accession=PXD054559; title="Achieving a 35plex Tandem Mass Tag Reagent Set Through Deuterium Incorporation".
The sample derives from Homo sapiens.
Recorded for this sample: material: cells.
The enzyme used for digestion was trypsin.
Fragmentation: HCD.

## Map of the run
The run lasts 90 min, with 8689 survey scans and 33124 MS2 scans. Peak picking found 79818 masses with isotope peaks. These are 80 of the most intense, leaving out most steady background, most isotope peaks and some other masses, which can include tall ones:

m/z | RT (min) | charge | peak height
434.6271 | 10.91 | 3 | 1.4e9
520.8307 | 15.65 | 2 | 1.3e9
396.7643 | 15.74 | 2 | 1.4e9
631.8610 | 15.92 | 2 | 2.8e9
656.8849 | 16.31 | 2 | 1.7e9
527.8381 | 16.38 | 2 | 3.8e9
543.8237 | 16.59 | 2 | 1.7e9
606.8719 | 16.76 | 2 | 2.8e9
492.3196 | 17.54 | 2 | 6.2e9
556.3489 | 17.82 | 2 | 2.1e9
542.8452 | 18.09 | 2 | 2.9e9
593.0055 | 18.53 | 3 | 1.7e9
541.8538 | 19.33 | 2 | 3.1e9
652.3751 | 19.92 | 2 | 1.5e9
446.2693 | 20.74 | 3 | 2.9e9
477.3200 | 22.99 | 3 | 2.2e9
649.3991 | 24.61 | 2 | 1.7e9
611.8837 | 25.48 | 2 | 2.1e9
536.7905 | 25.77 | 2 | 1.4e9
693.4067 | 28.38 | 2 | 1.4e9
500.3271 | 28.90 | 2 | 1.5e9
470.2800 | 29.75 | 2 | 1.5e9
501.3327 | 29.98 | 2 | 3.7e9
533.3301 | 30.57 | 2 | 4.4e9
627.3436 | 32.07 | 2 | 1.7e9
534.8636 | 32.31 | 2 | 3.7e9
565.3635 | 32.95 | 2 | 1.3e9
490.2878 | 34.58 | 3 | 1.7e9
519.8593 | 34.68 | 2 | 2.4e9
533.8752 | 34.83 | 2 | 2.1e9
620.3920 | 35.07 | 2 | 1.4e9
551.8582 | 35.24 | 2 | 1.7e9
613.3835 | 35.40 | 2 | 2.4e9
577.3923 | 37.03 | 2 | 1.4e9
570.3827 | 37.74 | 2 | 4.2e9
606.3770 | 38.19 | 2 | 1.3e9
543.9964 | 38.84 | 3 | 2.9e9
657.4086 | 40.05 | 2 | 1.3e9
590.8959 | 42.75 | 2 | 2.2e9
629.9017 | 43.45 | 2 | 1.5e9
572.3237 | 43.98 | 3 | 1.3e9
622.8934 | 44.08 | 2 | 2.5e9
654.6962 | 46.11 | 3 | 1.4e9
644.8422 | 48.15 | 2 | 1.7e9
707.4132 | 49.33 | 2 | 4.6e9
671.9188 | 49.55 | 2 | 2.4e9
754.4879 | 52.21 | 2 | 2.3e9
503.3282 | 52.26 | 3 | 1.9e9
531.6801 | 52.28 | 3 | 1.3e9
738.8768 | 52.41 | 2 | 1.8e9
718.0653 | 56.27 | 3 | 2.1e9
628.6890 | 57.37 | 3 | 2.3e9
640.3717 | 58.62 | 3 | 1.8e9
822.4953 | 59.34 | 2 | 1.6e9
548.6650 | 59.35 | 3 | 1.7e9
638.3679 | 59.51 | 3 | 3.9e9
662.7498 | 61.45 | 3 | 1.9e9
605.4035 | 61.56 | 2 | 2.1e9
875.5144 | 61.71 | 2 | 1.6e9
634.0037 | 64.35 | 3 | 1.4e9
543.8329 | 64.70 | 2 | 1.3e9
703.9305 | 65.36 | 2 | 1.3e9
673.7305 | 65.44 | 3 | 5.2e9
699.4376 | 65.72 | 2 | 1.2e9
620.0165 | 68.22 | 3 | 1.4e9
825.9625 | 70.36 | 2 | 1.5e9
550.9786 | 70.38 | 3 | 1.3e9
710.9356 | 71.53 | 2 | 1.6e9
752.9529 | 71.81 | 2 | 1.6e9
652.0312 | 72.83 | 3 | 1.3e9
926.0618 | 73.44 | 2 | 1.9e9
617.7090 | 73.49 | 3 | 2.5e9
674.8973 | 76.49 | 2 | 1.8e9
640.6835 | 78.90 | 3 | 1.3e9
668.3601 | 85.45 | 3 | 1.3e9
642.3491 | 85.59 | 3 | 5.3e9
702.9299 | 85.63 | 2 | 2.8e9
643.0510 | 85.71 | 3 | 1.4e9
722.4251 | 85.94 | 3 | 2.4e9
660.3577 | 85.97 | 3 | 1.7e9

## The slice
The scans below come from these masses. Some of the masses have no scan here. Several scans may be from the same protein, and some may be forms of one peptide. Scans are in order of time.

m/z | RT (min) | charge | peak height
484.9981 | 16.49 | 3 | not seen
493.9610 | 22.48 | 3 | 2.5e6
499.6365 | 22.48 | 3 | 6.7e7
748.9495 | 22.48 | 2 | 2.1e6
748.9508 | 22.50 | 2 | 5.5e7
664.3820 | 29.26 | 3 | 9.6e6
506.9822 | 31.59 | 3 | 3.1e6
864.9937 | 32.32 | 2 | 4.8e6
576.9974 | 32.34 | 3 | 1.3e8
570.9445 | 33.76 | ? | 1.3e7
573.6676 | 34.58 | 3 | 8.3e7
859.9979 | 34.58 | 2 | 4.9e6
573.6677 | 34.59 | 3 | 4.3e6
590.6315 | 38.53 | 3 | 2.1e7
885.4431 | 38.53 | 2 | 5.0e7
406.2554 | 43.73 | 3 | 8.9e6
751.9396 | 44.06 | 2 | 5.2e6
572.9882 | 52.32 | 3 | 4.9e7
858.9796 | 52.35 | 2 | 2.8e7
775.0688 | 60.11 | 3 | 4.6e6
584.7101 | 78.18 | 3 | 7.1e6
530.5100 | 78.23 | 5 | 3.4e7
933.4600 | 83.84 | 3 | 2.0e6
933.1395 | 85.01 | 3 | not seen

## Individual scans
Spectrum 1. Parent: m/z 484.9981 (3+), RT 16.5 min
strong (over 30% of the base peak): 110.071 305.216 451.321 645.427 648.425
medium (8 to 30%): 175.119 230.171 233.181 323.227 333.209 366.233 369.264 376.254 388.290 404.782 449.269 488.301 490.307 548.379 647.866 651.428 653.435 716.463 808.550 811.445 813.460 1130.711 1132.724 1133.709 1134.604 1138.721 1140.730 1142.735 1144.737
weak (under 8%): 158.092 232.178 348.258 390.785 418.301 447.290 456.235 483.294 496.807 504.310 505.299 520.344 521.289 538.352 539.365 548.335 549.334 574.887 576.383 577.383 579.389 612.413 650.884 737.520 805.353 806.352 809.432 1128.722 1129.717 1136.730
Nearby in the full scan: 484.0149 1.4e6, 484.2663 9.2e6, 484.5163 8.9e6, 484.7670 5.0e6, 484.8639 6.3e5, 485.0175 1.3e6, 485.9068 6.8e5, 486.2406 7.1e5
Assignments: none
First choice: not identified

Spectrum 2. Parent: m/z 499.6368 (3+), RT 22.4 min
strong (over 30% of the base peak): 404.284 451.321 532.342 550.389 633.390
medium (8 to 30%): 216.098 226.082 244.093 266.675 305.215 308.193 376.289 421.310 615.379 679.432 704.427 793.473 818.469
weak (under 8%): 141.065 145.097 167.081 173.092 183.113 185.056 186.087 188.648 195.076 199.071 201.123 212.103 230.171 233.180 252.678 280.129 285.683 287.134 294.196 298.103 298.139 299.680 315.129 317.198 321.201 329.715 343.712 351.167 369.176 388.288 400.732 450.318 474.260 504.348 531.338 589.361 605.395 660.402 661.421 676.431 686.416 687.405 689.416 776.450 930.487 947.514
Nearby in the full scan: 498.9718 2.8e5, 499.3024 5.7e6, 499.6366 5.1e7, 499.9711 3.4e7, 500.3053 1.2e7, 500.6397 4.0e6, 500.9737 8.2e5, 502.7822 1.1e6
Assignments: 451.321 = y1, 550.389 = y2, 679.432 = y3, 793.473 = y4, 404.284 = b1, 532.342 = b2, 633.390 = b3, 704.427 = b4, 818.469 = b5, 947.514 = b6, 661.421 = y3-H2O, 776.450 = y4-NH3, 615.379 = b3-H2O, 686.416 = b4-H2O, 687.405 = b4-NH3, 930.487 = b6-NH3, 376.289 = a1, 504.348 = a2, 605.395 = a3, 676.431 = a4, 145.097 = int TA-CO, 173.092 = int TA, 186.087 = int AN, 216.098 = int NE-CO, 226.082 = int NE-H2O, 244.093 = int NE, 287.134 = int TAN, 315.129 = int ANE, 305.215 = whole tag
First choice: [TMTpro]-VQTANEVK[TMTpro] (almost certain, 99%)

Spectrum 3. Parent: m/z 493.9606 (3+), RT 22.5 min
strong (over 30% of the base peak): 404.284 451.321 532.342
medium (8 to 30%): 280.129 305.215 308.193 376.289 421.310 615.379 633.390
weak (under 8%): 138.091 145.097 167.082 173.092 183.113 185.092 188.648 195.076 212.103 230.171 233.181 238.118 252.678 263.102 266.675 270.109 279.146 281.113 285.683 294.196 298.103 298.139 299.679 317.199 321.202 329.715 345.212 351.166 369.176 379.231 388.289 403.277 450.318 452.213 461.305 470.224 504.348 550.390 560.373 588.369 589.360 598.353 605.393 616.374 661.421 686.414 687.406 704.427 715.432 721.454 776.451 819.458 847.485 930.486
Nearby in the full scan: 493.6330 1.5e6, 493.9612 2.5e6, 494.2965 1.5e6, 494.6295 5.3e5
Against scan 2, this peptide measures about 17.03 Da lighter. The peaks in common include that scan's b1, b2, b3, b4, y1 and y2. Shifted by that mass: scan 2's b6 to 930.486, y4 to 776.451.
Assignments: 451.321 = y1, 550.390 = y2, 776.451 = y4, 847.485 = y5, 404.284 = b1, 532.342 = b2, 633.390 = b3, 704.427 = b4, 930.486 = b6, 661.421 = y3-H2O, 615.379 = b3-H2O, 686.414 = b4-H2O, 687.406 = b4-NH3, 376.289 = a1, 504.348 = a2, 605.393 = a3, 145.097 = int TA-CO, 173.092 = int TA, 270.109 = int TAN[Ammonia-loss], 298.103 = int AN[Ammonia-loss]E, 305.215 = whole tag
First choice: [TMTpro]-VQTAN[Ammonia-loss]EVK[TMTpro] (more likely than not, 75%) / something unlisted (less likely, 25%)

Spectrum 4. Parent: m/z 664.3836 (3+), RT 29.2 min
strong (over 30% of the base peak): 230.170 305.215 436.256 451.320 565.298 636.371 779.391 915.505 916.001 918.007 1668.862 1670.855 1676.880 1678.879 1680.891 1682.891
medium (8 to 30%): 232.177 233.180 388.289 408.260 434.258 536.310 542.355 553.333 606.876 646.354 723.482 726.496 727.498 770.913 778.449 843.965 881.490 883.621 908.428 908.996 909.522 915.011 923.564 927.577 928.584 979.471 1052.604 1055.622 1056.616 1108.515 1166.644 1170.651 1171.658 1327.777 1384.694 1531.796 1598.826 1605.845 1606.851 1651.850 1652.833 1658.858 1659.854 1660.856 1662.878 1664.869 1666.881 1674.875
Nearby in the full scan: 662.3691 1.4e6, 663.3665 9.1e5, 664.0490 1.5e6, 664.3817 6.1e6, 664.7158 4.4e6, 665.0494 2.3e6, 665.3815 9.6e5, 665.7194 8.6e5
Assignments: 451.320 = y1, 883.621 = y2, 542.355 = y4++, 606.876 = y5++, 1327.777 = y6, 778.449 = y8++, 436.256 = b1, 565.298 = b2, 779.391 = b4, 908.428 = b5, 979.471 = b6, 1108.515 = b7, 770.913 = b8++, 646.354 = b3-H2O, 408.260 = a1, 636.371 = a3, 305.215 = whole tag
First choice: [TMTpro]-MEVDEAEK[TMTpro]K[TMTpro] (almost certain, 99%)

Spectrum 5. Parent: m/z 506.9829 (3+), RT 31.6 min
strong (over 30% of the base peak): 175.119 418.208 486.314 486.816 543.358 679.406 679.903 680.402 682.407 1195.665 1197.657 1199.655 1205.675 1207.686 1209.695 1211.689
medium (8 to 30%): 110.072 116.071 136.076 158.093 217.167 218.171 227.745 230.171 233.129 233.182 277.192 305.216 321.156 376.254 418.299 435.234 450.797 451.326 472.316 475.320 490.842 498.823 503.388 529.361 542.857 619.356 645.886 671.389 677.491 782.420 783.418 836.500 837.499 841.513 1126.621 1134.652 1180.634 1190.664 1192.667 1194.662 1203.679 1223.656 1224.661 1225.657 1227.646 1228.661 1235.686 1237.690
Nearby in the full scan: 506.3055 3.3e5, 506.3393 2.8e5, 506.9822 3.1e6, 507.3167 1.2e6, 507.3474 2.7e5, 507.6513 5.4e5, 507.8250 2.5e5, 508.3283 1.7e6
Assignments: 175.119 = y1, 435.234 = y3, 619.356 = y5, 782.420 = y6, 450.797 = b2++, 486.314 = b3++, 542.857 = b4++, 158.093 = y1-NH3, 321.156 = y2-NH3, 418.208 = y3-NH3, 136.076 = Y immonium, 305.216 = whole tag
First choice: [TMTpro]-K[TMTpro]YALPYR (almost certain, 98%)

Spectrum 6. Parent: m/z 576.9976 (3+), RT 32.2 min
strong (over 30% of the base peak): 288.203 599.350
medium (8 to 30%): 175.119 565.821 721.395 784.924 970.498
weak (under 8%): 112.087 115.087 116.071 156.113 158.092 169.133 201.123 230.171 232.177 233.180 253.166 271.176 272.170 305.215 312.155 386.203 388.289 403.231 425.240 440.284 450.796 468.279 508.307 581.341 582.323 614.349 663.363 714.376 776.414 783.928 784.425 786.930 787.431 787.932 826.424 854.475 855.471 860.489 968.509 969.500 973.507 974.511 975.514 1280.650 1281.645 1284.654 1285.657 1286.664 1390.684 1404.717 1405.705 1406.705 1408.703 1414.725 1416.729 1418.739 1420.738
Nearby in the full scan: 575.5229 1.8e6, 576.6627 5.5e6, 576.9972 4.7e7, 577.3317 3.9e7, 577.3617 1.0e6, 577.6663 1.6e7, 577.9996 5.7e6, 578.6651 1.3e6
Assignments: 175.119 = y1, 288.203 = y2, 403.231 = y3, 599.350 = y5, 714.376 = y6, 468.279 = b1, 450.796 = b2++, 508.307 = b3++, 565.821 = b4++, 614.349 = b5++, 721.395 = b7++, 158.092 = y1-NH3, 271.176 = y2-NH3, 386.203 = y3-NH3, 581.341 = y5-H2O, 582.323 = y5-NH3, 440.284 = a1, 312.155 = int DPV, 425.240 = int PVDL, 663.363 = int K[TMTpro]DD, 112.087 = R-NH3 immonium, 305.215 = whole tag
First choice: [TMTpro]-YK[TMTpro]DDPVDLR (almost certain, 99%)

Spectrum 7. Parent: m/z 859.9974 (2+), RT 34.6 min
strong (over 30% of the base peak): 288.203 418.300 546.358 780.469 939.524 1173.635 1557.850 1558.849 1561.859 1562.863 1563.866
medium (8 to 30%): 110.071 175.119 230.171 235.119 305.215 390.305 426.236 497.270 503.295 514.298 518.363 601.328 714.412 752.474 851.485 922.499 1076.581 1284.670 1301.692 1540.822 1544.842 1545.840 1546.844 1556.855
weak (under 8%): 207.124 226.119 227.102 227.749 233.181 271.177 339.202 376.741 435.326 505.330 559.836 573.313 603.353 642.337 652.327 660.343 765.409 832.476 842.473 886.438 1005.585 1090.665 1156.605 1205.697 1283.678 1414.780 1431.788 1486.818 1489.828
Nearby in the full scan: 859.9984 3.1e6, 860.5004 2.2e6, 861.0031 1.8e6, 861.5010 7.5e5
Assignments: 175.119 = y1, 288.203 = y2, 514.298 = y4, 601.328 = y5, 714.412 = y6, 842.473 = y7, 939.524 = y8, 1076.581 = y9, 1173.635 = y10, 1301.692 = y11, 418.300 = b1, 546.358 = b2, 780.469 = b4, 1005.585 = b6, 503.295 = b6++, 559.836 = b7++, 1205.697 = b8, 603.353 = b8++, 1431.788 = b10, 271.177 = y2-NH3, 497.270 = y4-NH3, 922.499 = y8-NH3, 1156.605 = y10-NH3, 1283.678 = y11-H2O, 1284.670 = y11-NH3, 1414.780 = b10-NH3, 390.305 = a1, 518.363 = a2, 752.474 = a4, 851.485 = prec-NH3++, 207.124 = int PH-CO, 226.119 = int QP, 227.102 = int PE, 235.119 = int PH, 339.202 = int PQL, 426.236 = int PQLS, 573.313 = int PHPQL, 652.327 = int PQLSPE, 660.343 = int PHPQLS, 110.071 = H immonium, 305.215 = whole tag
First choice: [TMTpro]-LQPHPQLSPEIR (almost certain, 99%)

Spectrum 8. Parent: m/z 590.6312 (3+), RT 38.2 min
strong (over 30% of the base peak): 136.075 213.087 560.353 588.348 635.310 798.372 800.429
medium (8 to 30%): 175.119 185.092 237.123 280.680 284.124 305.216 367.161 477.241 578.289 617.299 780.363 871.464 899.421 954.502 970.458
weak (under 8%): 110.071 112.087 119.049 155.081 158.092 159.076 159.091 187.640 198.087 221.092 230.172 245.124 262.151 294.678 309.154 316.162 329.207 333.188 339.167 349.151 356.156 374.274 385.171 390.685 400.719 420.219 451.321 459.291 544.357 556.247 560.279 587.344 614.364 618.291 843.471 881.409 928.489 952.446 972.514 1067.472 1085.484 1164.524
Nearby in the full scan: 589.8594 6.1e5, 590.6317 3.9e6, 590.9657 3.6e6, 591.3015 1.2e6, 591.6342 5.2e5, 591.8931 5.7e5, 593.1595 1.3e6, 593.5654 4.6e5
Assignments: 175.119 = y1, 262.151 = y2, 333.188 = y3, 420.219 = y4, 477.241 = y5, 578.289 = y6, 635.310 = y7, 798.372 = y8, 899.421 = y9, 970.458 = y10, 1085.484 = y11, 588.348 = b2, 800.429 = b4, 871.464 = b5, 972.514 = b6, 158.092 = y1-NH3, 245.124 = y2-NH3, 316.162 = y3-NH3, 560.279 = y6-H2O, 617.299 = y7-H2O, 309.154 = y7-H2O++, 780.363 = y8-H2O, 390.685 = y8-H2O++, 881.409 = y9-H2O, 952.446 = y10-H2O, 1067.472 = y11-H2O, 1164.524 = y12-H2O, 954.502 = b6-H2O, 374.274 = a1, 560.353 = a2, 843.471 = a5, 159.076 = int GT, 185.092 = int PD-CO, 213.087 = int PD, 221.092 = int YG, 284.124 = int PDA, 385.171 = int PDAT, 112.087 = R-NH3 immonium, 136.075 = Y immonium, 159.091 = W immonium, 305.216 = whole tag
First choice: [TMTpro]-PWPDATYGTGSASR (almost certain, 99%)

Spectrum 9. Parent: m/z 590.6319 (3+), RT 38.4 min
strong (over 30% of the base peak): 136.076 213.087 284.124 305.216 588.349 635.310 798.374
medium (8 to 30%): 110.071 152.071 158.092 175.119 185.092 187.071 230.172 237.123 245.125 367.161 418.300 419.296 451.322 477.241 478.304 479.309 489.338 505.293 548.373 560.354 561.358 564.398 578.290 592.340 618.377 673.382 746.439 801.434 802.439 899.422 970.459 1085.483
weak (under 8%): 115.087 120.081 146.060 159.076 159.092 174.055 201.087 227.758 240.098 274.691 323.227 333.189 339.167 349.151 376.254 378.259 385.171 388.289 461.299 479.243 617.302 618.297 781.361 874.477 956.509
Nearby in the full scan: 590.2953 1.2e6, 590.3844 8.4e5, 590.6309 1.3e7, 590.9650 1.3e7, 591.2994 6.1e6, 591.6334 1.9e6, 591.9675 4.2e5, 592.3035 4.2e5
The same precursor as scan 8 and at about the same time. Shared peaks include scan 8's y3, y5, y6, y7, y8, y9, y10 and y11.
Assignments: 175.119 = y1, 333.189 = y3, 477.241 = y5, 578.290 = y6, 635.310 = y7, 798.374 = y8, 899.422 = y9, 970.459 = y10, 1085.483 = y11, 588.349 = b2, 158.092 = y1-NH3, 245.125 = y2-NH3, 617.302 = y7-H2O, 560.354 = a2, 159.076 = int GT, 185.092 = int PD-CO, 187.071 = int DA, 213.087 = int PD, 284.124 = int PDA, 385.171 = int PDAT, 136.076 = Y immonium, 159.092 = W immonium, 305.216 = whole tag
First choice: [TMTpro]-PWPDATYGTGSASR (almost certain, 99%)

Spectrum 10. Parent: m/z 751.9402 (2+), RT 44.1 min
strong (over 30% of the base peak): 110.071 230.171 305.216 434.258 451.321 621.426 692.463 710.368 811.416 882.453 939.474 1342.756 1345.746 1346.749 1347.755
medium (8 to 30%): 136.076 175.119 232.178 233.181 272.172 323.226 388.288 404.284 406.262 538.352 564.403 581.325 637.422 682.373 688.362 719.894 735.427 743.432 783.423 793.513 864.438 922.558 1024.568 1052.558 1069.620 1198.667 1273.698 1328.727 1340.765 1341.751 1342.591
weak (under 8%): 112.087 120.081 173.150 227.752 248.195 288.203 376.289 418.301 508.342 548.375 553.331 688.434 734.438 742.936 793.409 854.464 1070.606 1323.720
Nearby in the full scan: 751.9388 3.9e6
Assignments: 451.321 = y1, 564.403 = y2, 621.426 = y3, 692.463 = y4, 793.513 = y5, 922.558 = y6, 1069.620 = y7, 434.258 = b1, 581.325 = b2, 710.368 = b3, 811.416 = b4, 882.453 = b5, 939.474 = b6, 1052.558 = b7, 793.409 = b4-H2O, 864.438 = b5-H2O, 406.262 = a1, 553.331 = a2, 682.373 = a3, 783.423 = a4, 854.464 = a5, 1024.568 = a7, 742.936 = prec-H2O++, 743.432 = prec-NH3++, 120.081 = F immonium, 305.216 = whole tag
First choice: [TMTpro]-EFETAGLK[TMTpro] (almost certain, 99%)

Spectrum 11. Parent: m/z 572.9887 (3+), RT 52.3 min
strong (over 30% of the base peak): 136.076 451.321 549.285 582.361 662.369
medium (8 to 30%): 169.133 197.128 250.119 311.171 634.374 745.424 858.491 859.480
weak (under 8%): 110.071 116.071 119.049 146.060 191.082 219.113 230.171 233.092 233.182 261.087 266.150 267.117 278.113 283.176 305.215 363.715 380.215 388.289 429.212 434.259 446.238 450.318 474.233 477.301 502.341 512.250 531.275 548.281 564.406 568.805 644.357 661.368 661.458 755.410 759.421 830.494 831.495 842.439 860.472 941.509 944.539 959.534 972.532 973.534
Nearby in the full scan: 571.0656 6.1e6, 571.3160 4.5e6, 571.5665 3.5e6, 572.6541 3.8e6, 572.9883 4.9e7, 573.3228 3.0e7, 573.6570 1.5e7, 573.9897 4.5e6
Assignments: 451.321 = y1, 582.361 = y2, 745.424 = y3, 434.259 = b1, 549.285 = b2, 662.369 = b3, 759.421 = b4, 858.491 = b5, 972.532 = b6, 842.439 = y4-NH3, 941.509 = y5-NH3, 531.275 = b2-H2O, 644.357 = b3-H2O, 634.374 = a3, 830.494 = a5, 944.539 = a6, 169.133 = int PV-CO, 197.128 = int PV, 250.119 = int NY-CO, 278.113 = int NY, 311.171 = int PVN, 474.233 = int PVNY, 136.076 = Y immonium, 305.215 = whole tag
First choice: [TMTpro]-EDIPVNYMK[TMTpro] (almost certain, 99%)

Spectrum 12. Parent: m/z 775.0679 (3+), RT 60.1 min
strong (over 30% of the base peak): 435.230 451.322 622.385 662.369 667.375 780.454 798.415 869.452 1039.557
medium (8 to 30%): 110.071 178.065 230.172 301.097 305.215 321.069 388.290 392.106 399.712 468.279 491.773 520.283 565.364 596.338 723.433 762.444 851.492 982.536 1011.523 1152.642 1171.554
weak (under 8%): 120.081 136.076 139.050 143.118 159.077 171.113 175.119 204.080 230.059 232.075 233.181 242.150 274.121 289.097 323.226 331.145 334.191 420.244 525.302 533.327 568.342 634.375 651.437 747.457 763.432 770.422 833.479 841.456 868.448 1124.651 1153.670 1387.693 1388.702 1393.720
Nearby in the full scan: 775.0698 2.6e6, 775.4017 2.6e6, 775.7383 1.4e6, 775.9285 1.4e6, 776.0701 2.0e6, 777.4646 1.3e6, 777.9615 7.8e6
Assignments: 451.322 = y1, 565.364 = y2, 622.385 = y3, 723.433 = y4, 780.454 = y5, 851.492 = y6, 1011.523 = y7, 1171.554 = y8, 468.279 = b1, 525.302 = b2, 596.338 = b3, 667.375 = b4, 798.415 = b5, 869.452 = b6, 982.536 = b7, 1039.557 = b8, 1152.642 = b9, 762.444 = y5-H2O, 763.432 = y5-NH3, 833.479 = y6-H2O, 568.342 = a3, 770.422 = a5, 841.456 = a6, 1124.651 = a9, 143.118 = int LG-CO, 159.077 = int GT, 171.113 = int LG, 204.080 = int C[Carbamidomethyl]A-CO, 232.075 = int C[Carbamidomethyl]A, 242.150 = int ALG, 274.121 = int IC[Carbamidomethyl], 289.097 = int C[Carbamidomethyl]AG, 321.069 = int C[Carbamidomethyl]C[Carbamidomethyl], 331.145 = int GIC[Carbamidomethyl], 392.106 = int C[Carbamidomethyl]C[Carbamidomethyl]A, 136.076 = Y immonium, 305.215 = whole tag
First choice: [TMTpro]-YGAAMALGIC[Carbamidomethyl]C[Carbamidomethyl]AGTGNK[TMTpro] (almost certain, 99%)

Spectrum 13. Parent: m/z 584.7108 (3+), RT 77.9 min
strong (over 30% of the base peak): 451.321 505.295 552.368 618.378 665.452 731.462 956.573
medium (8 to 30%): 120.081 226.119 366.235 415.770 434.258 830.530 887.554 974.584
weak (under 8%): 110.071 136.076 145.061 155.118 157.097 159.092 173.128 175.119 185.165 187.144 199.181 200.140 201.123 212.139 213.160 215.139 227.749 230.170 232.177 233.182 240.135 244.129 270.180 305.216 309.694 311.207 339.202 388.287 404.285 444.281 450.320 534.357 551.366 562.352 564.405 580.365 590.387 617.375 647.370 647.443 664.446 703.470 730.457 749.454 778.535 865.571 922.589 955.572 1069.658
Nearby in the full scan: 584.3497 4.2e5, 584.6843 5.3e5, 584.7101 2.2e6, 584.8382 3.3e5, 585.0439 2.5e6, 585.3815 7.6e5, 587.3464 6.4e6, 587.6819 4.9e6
Assignments: 451.321 = y1, 552.368 = y2, 665.452 = y3, 778.535 = y4, 865.571 = y5, 922.589 = y6, 434.258 = b1, 505.295 = b2, 618.378 = b3, 731.462 = b4, 830.530 = b5, 887.554 = b6, 974.584 = b7, 534.357 = y2-H2O, 647.443 = y3-H2O, 956.573 = b7-H2O, 1069.658 = b8-H2O, 590.387 = a3, 703.470 = a4, 145.061 = int GS, 157.097 = int VG, 173.128 = int SI-CO, 185.165 = int IV-CO, 187.144 = int IT-CO, 201.123 = int SI, 213.160 = int IV, 215.139 = int IT, 226.119 = int VGS-H2O, 244.129 = int VGS, 270.180 = int IVG, 305.216 = whole tag
First choice: [TMTpro]-EAIIVGSIITK[TMTpro] (almost certain, 99%)

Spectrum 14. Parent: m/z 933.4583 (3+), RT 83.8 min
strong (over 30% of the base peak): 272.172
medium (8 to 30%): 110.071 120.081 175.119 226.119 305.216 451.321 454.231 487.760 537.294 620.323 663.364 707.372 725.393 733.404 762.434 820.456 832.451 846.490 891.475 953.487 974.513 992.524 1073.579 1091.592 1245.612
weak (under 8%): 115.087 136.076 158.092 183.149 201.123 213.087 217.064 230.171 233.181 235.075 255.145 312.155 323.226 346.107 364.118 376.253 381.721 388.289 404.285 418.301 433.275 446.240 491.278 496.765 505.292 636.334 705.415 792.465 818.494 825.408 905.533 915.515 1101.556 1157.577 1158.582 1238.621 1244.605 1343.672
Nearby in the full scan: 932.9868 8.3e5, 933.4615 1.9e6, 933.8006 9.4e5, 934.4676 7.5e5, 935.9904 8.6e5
Assignments: 175.119 = y1, 272.172 = y2, 725.393 = y6, 953.487 = y8, 1157.577 = y10, 1244.605 = y11, 1343.672 = y12, 433.275 = b1, 663.364 = b3, 762.434 = b4, 891.475 = b5, 992.524 = b6, 1091.592 = b7, 1238.621 = b8, 158.092 = y1-NH3, 255.145 = y2-NH3, 974.513 = b6-H2O, 1073.579 = b7-H2O, 201.123 = int TV, 213.087 = int DP, 217.064 = int M[Oxidation]S-H2O, 226.119 = int PQ, 235.075 = int M[Oxidation]S, 346.107 = int M[Oxidation]SE-H2O, 364.118 = int M[Oxidation]SE, 454.231 = int PQLD, 120.081 = F immonium, 305.216 = whole tag, 1158.582 = y10 isotope, 1245.612 = y11 isotope
First choice: [TMTpro]-QTEVETVM[Oxidation]SEVSGFPMPQLDPR at M+1 (more likely than not, 80%) / something unlisted (less likely, 20%)

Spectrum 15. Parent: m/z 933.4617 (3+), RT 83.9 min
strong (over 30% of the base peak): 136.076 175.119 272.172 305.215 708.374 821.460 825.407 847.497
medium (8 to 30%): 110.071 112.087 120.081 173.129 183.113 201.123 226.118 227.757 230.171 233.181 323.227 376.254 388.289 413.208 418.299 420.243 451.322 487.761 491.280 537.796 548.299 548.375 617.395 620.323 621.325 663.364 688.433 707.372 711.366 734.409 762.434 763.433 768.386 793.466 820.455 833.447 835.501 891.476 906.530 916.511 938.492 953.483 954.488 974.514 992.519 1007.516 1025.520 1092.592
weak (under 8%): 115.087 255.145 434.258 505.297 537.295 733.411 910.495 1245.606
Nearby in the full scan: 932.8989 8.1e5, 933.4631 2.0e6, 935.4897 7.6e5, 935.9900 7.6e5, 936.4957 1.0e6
Assignments: 175.119 = y1, 272.172 = y2, 953.483 = y8, 663.364 = b3, 762.434 = b4, 891.476 = b5, 992.519 = b6, 255.145 = y2-NH3, 708.374 = y6-NH3, 974.514 = b6-H2O, 112.087 = R-NH3 immonium, 120.081 = F immonium, 305.215 = whole tag, 763.433 = b4 isotope, 954.488 = y8 isotope
First choice: [TMTpro]-QTEVETVM[Oxidation]SEVSGFPMPQLDPR at M+1 (more likely than not, 80%) / something unlisted (less likely, 20%)

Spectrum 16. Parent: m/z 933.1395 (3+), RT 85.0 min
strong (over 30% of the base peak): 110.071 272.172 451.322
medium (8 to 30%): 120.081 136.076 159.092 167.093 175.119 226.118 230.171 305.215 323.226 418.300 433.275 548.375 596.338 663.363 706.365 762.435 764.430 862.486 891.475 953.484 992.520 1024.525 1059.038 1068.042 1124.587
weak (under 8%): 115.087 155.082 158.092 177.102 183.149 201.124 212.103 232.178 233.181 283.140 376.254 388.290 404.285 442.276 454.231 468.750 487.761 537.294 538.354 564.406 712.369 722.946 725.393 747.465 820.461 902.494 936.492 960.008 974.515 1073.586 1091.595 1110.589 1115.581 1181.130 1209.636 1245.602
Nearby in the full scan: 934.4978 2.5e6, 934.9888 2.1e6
Assignments: 175.119 = y1, 272.172 = y2, 725.393 = y6, 953.484 = y8, 433.275 = b1, 663.363 = b3, 762.435 = b4, 891.475 = b5, 992.520 = b6, 1091.595 = b7, 158.092 = y1-NH3, 974.515 = b6-H2O, 1073.586 = b7-H2O, 454.231 = int PQLD, 120.081 = F immonium, 305.215 = whole tag
First choice: [TMTpro]-QTEVETVM[Oxidation]SEVSGFPMPQLDPR (more likely than not, 65%) / [TMTpro]-QTEVETVMSEVSGFPM[Oxidation]PQLDPR (less likely, 10%) / something unlisted (less likely, 25%)

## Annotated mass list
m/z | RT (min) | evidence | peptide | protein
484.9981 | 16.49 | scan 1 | not assigned | -
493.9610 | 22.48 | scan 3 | [TMTpro]-VQTAN[Ammonia-loss]EVK[TMTpro] (uncertain) | KIF5B, if the peptide is right
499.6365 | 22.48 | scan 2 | [TMTpro]-VQTANEVK[TMTpro] | KIF5B
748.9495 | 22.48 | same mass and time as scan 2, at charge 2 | [TMTpro]-VQTANEVK[TMTpro] | KIF5B
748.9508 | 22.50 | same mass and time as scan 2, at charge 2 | [TMTpro]-VQTANEVK[TMTpro] | KIF5B
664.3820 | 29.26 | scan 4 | [TMTpro]-MEVDEAEK[TMTpro]K[TMTpro] | PSMD1
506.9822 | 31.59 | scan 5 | [TMTpro]-K[TMTpro]YALPYR | BYSL
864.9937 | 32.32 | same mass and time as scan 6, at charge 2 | [TMTpro]-YK[TMTpro]DDPVDLR | THRAP3
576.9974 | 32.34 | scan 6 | [TMTpro]-YK[TMTpro]DDPVDLR | THRAP3
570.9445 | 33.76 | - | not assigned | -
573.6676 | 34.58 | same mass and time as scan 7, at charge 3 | [TMTpro]-LQPHPQLSPEIR | BYSL
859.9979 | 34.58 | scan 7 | [TMTpro]-LQPHPQLSPEIR | BYSL
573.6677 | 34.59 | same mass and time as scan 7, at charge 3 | [TMTpro]-LQPHPQLSPEIR | BYSL
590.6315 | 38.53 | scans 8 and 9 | [TMTpro]-PWPDATYGTGSASR | THRAP3
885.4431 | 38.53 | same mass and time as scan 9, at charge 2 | [TMTpro]-PWPDATYGTGSASR | THRAP3
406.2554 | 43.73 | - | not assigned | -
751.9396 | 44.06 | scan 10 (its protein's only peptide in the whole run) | [TMTpro]-EFETAGLK[TMTpro] | RWDD3 (rests on one peptide)
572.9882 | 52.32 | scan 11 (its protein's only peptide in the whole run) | [TMTpro]-EDIPVNYMK[TMTpro] | HEXA (rests on one peptide)
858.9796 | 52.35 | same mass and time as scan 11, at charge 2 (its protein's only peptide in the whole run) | [TMTpro]-EDIPVNYMK[TMTpro] | HEXA (rests on one peptide)
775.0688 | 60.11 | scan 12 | [TMTpro]-YGAAMALGIC[Carbamidomethyl]C[Carbamidomethyl]AGTGNK[TMTpro] | PSMD1
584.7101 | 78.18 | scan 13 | [TMTpro]-EAIIVGSIITK[TMTpro] | BYSL
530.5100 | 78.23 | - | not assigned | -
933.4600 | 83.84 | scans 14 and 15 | [TMTpro]-QTEVETVM[Oxidation]SEVSGFPMPQLDPR at M+1 (uncertain) | BYSL, if the peptide is right
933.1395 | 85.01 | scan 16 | [TMTpro]-QTEVETVM[Oxidation]SEVSGFPMPQLDPR (uncertain) | BYSL, if the peptide is right

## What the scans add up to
- Scans 4 and 12: 2 peptides of 26S proteasome non-ATPase regulatory subunit 1 (PSMD1, Q99460). These scans cover residues 650-666 and 854-862 of its 953 residues.
- Scans 5, 7 and 13: 3 peptides of Bystin (BYSL, Q13895). These scans cover residues 304-314, 349-355 and 407-418 of its 437 residues. Scans 14, 15 and 16 may belong here too.
- Scans 6, 8 and 9: 2 peptides of Thyroid hormone receptor-associated protein 3 (THRAP3, Q9Y2W1). These scans cover residues 222-235 and 710-718 of its 955 residues.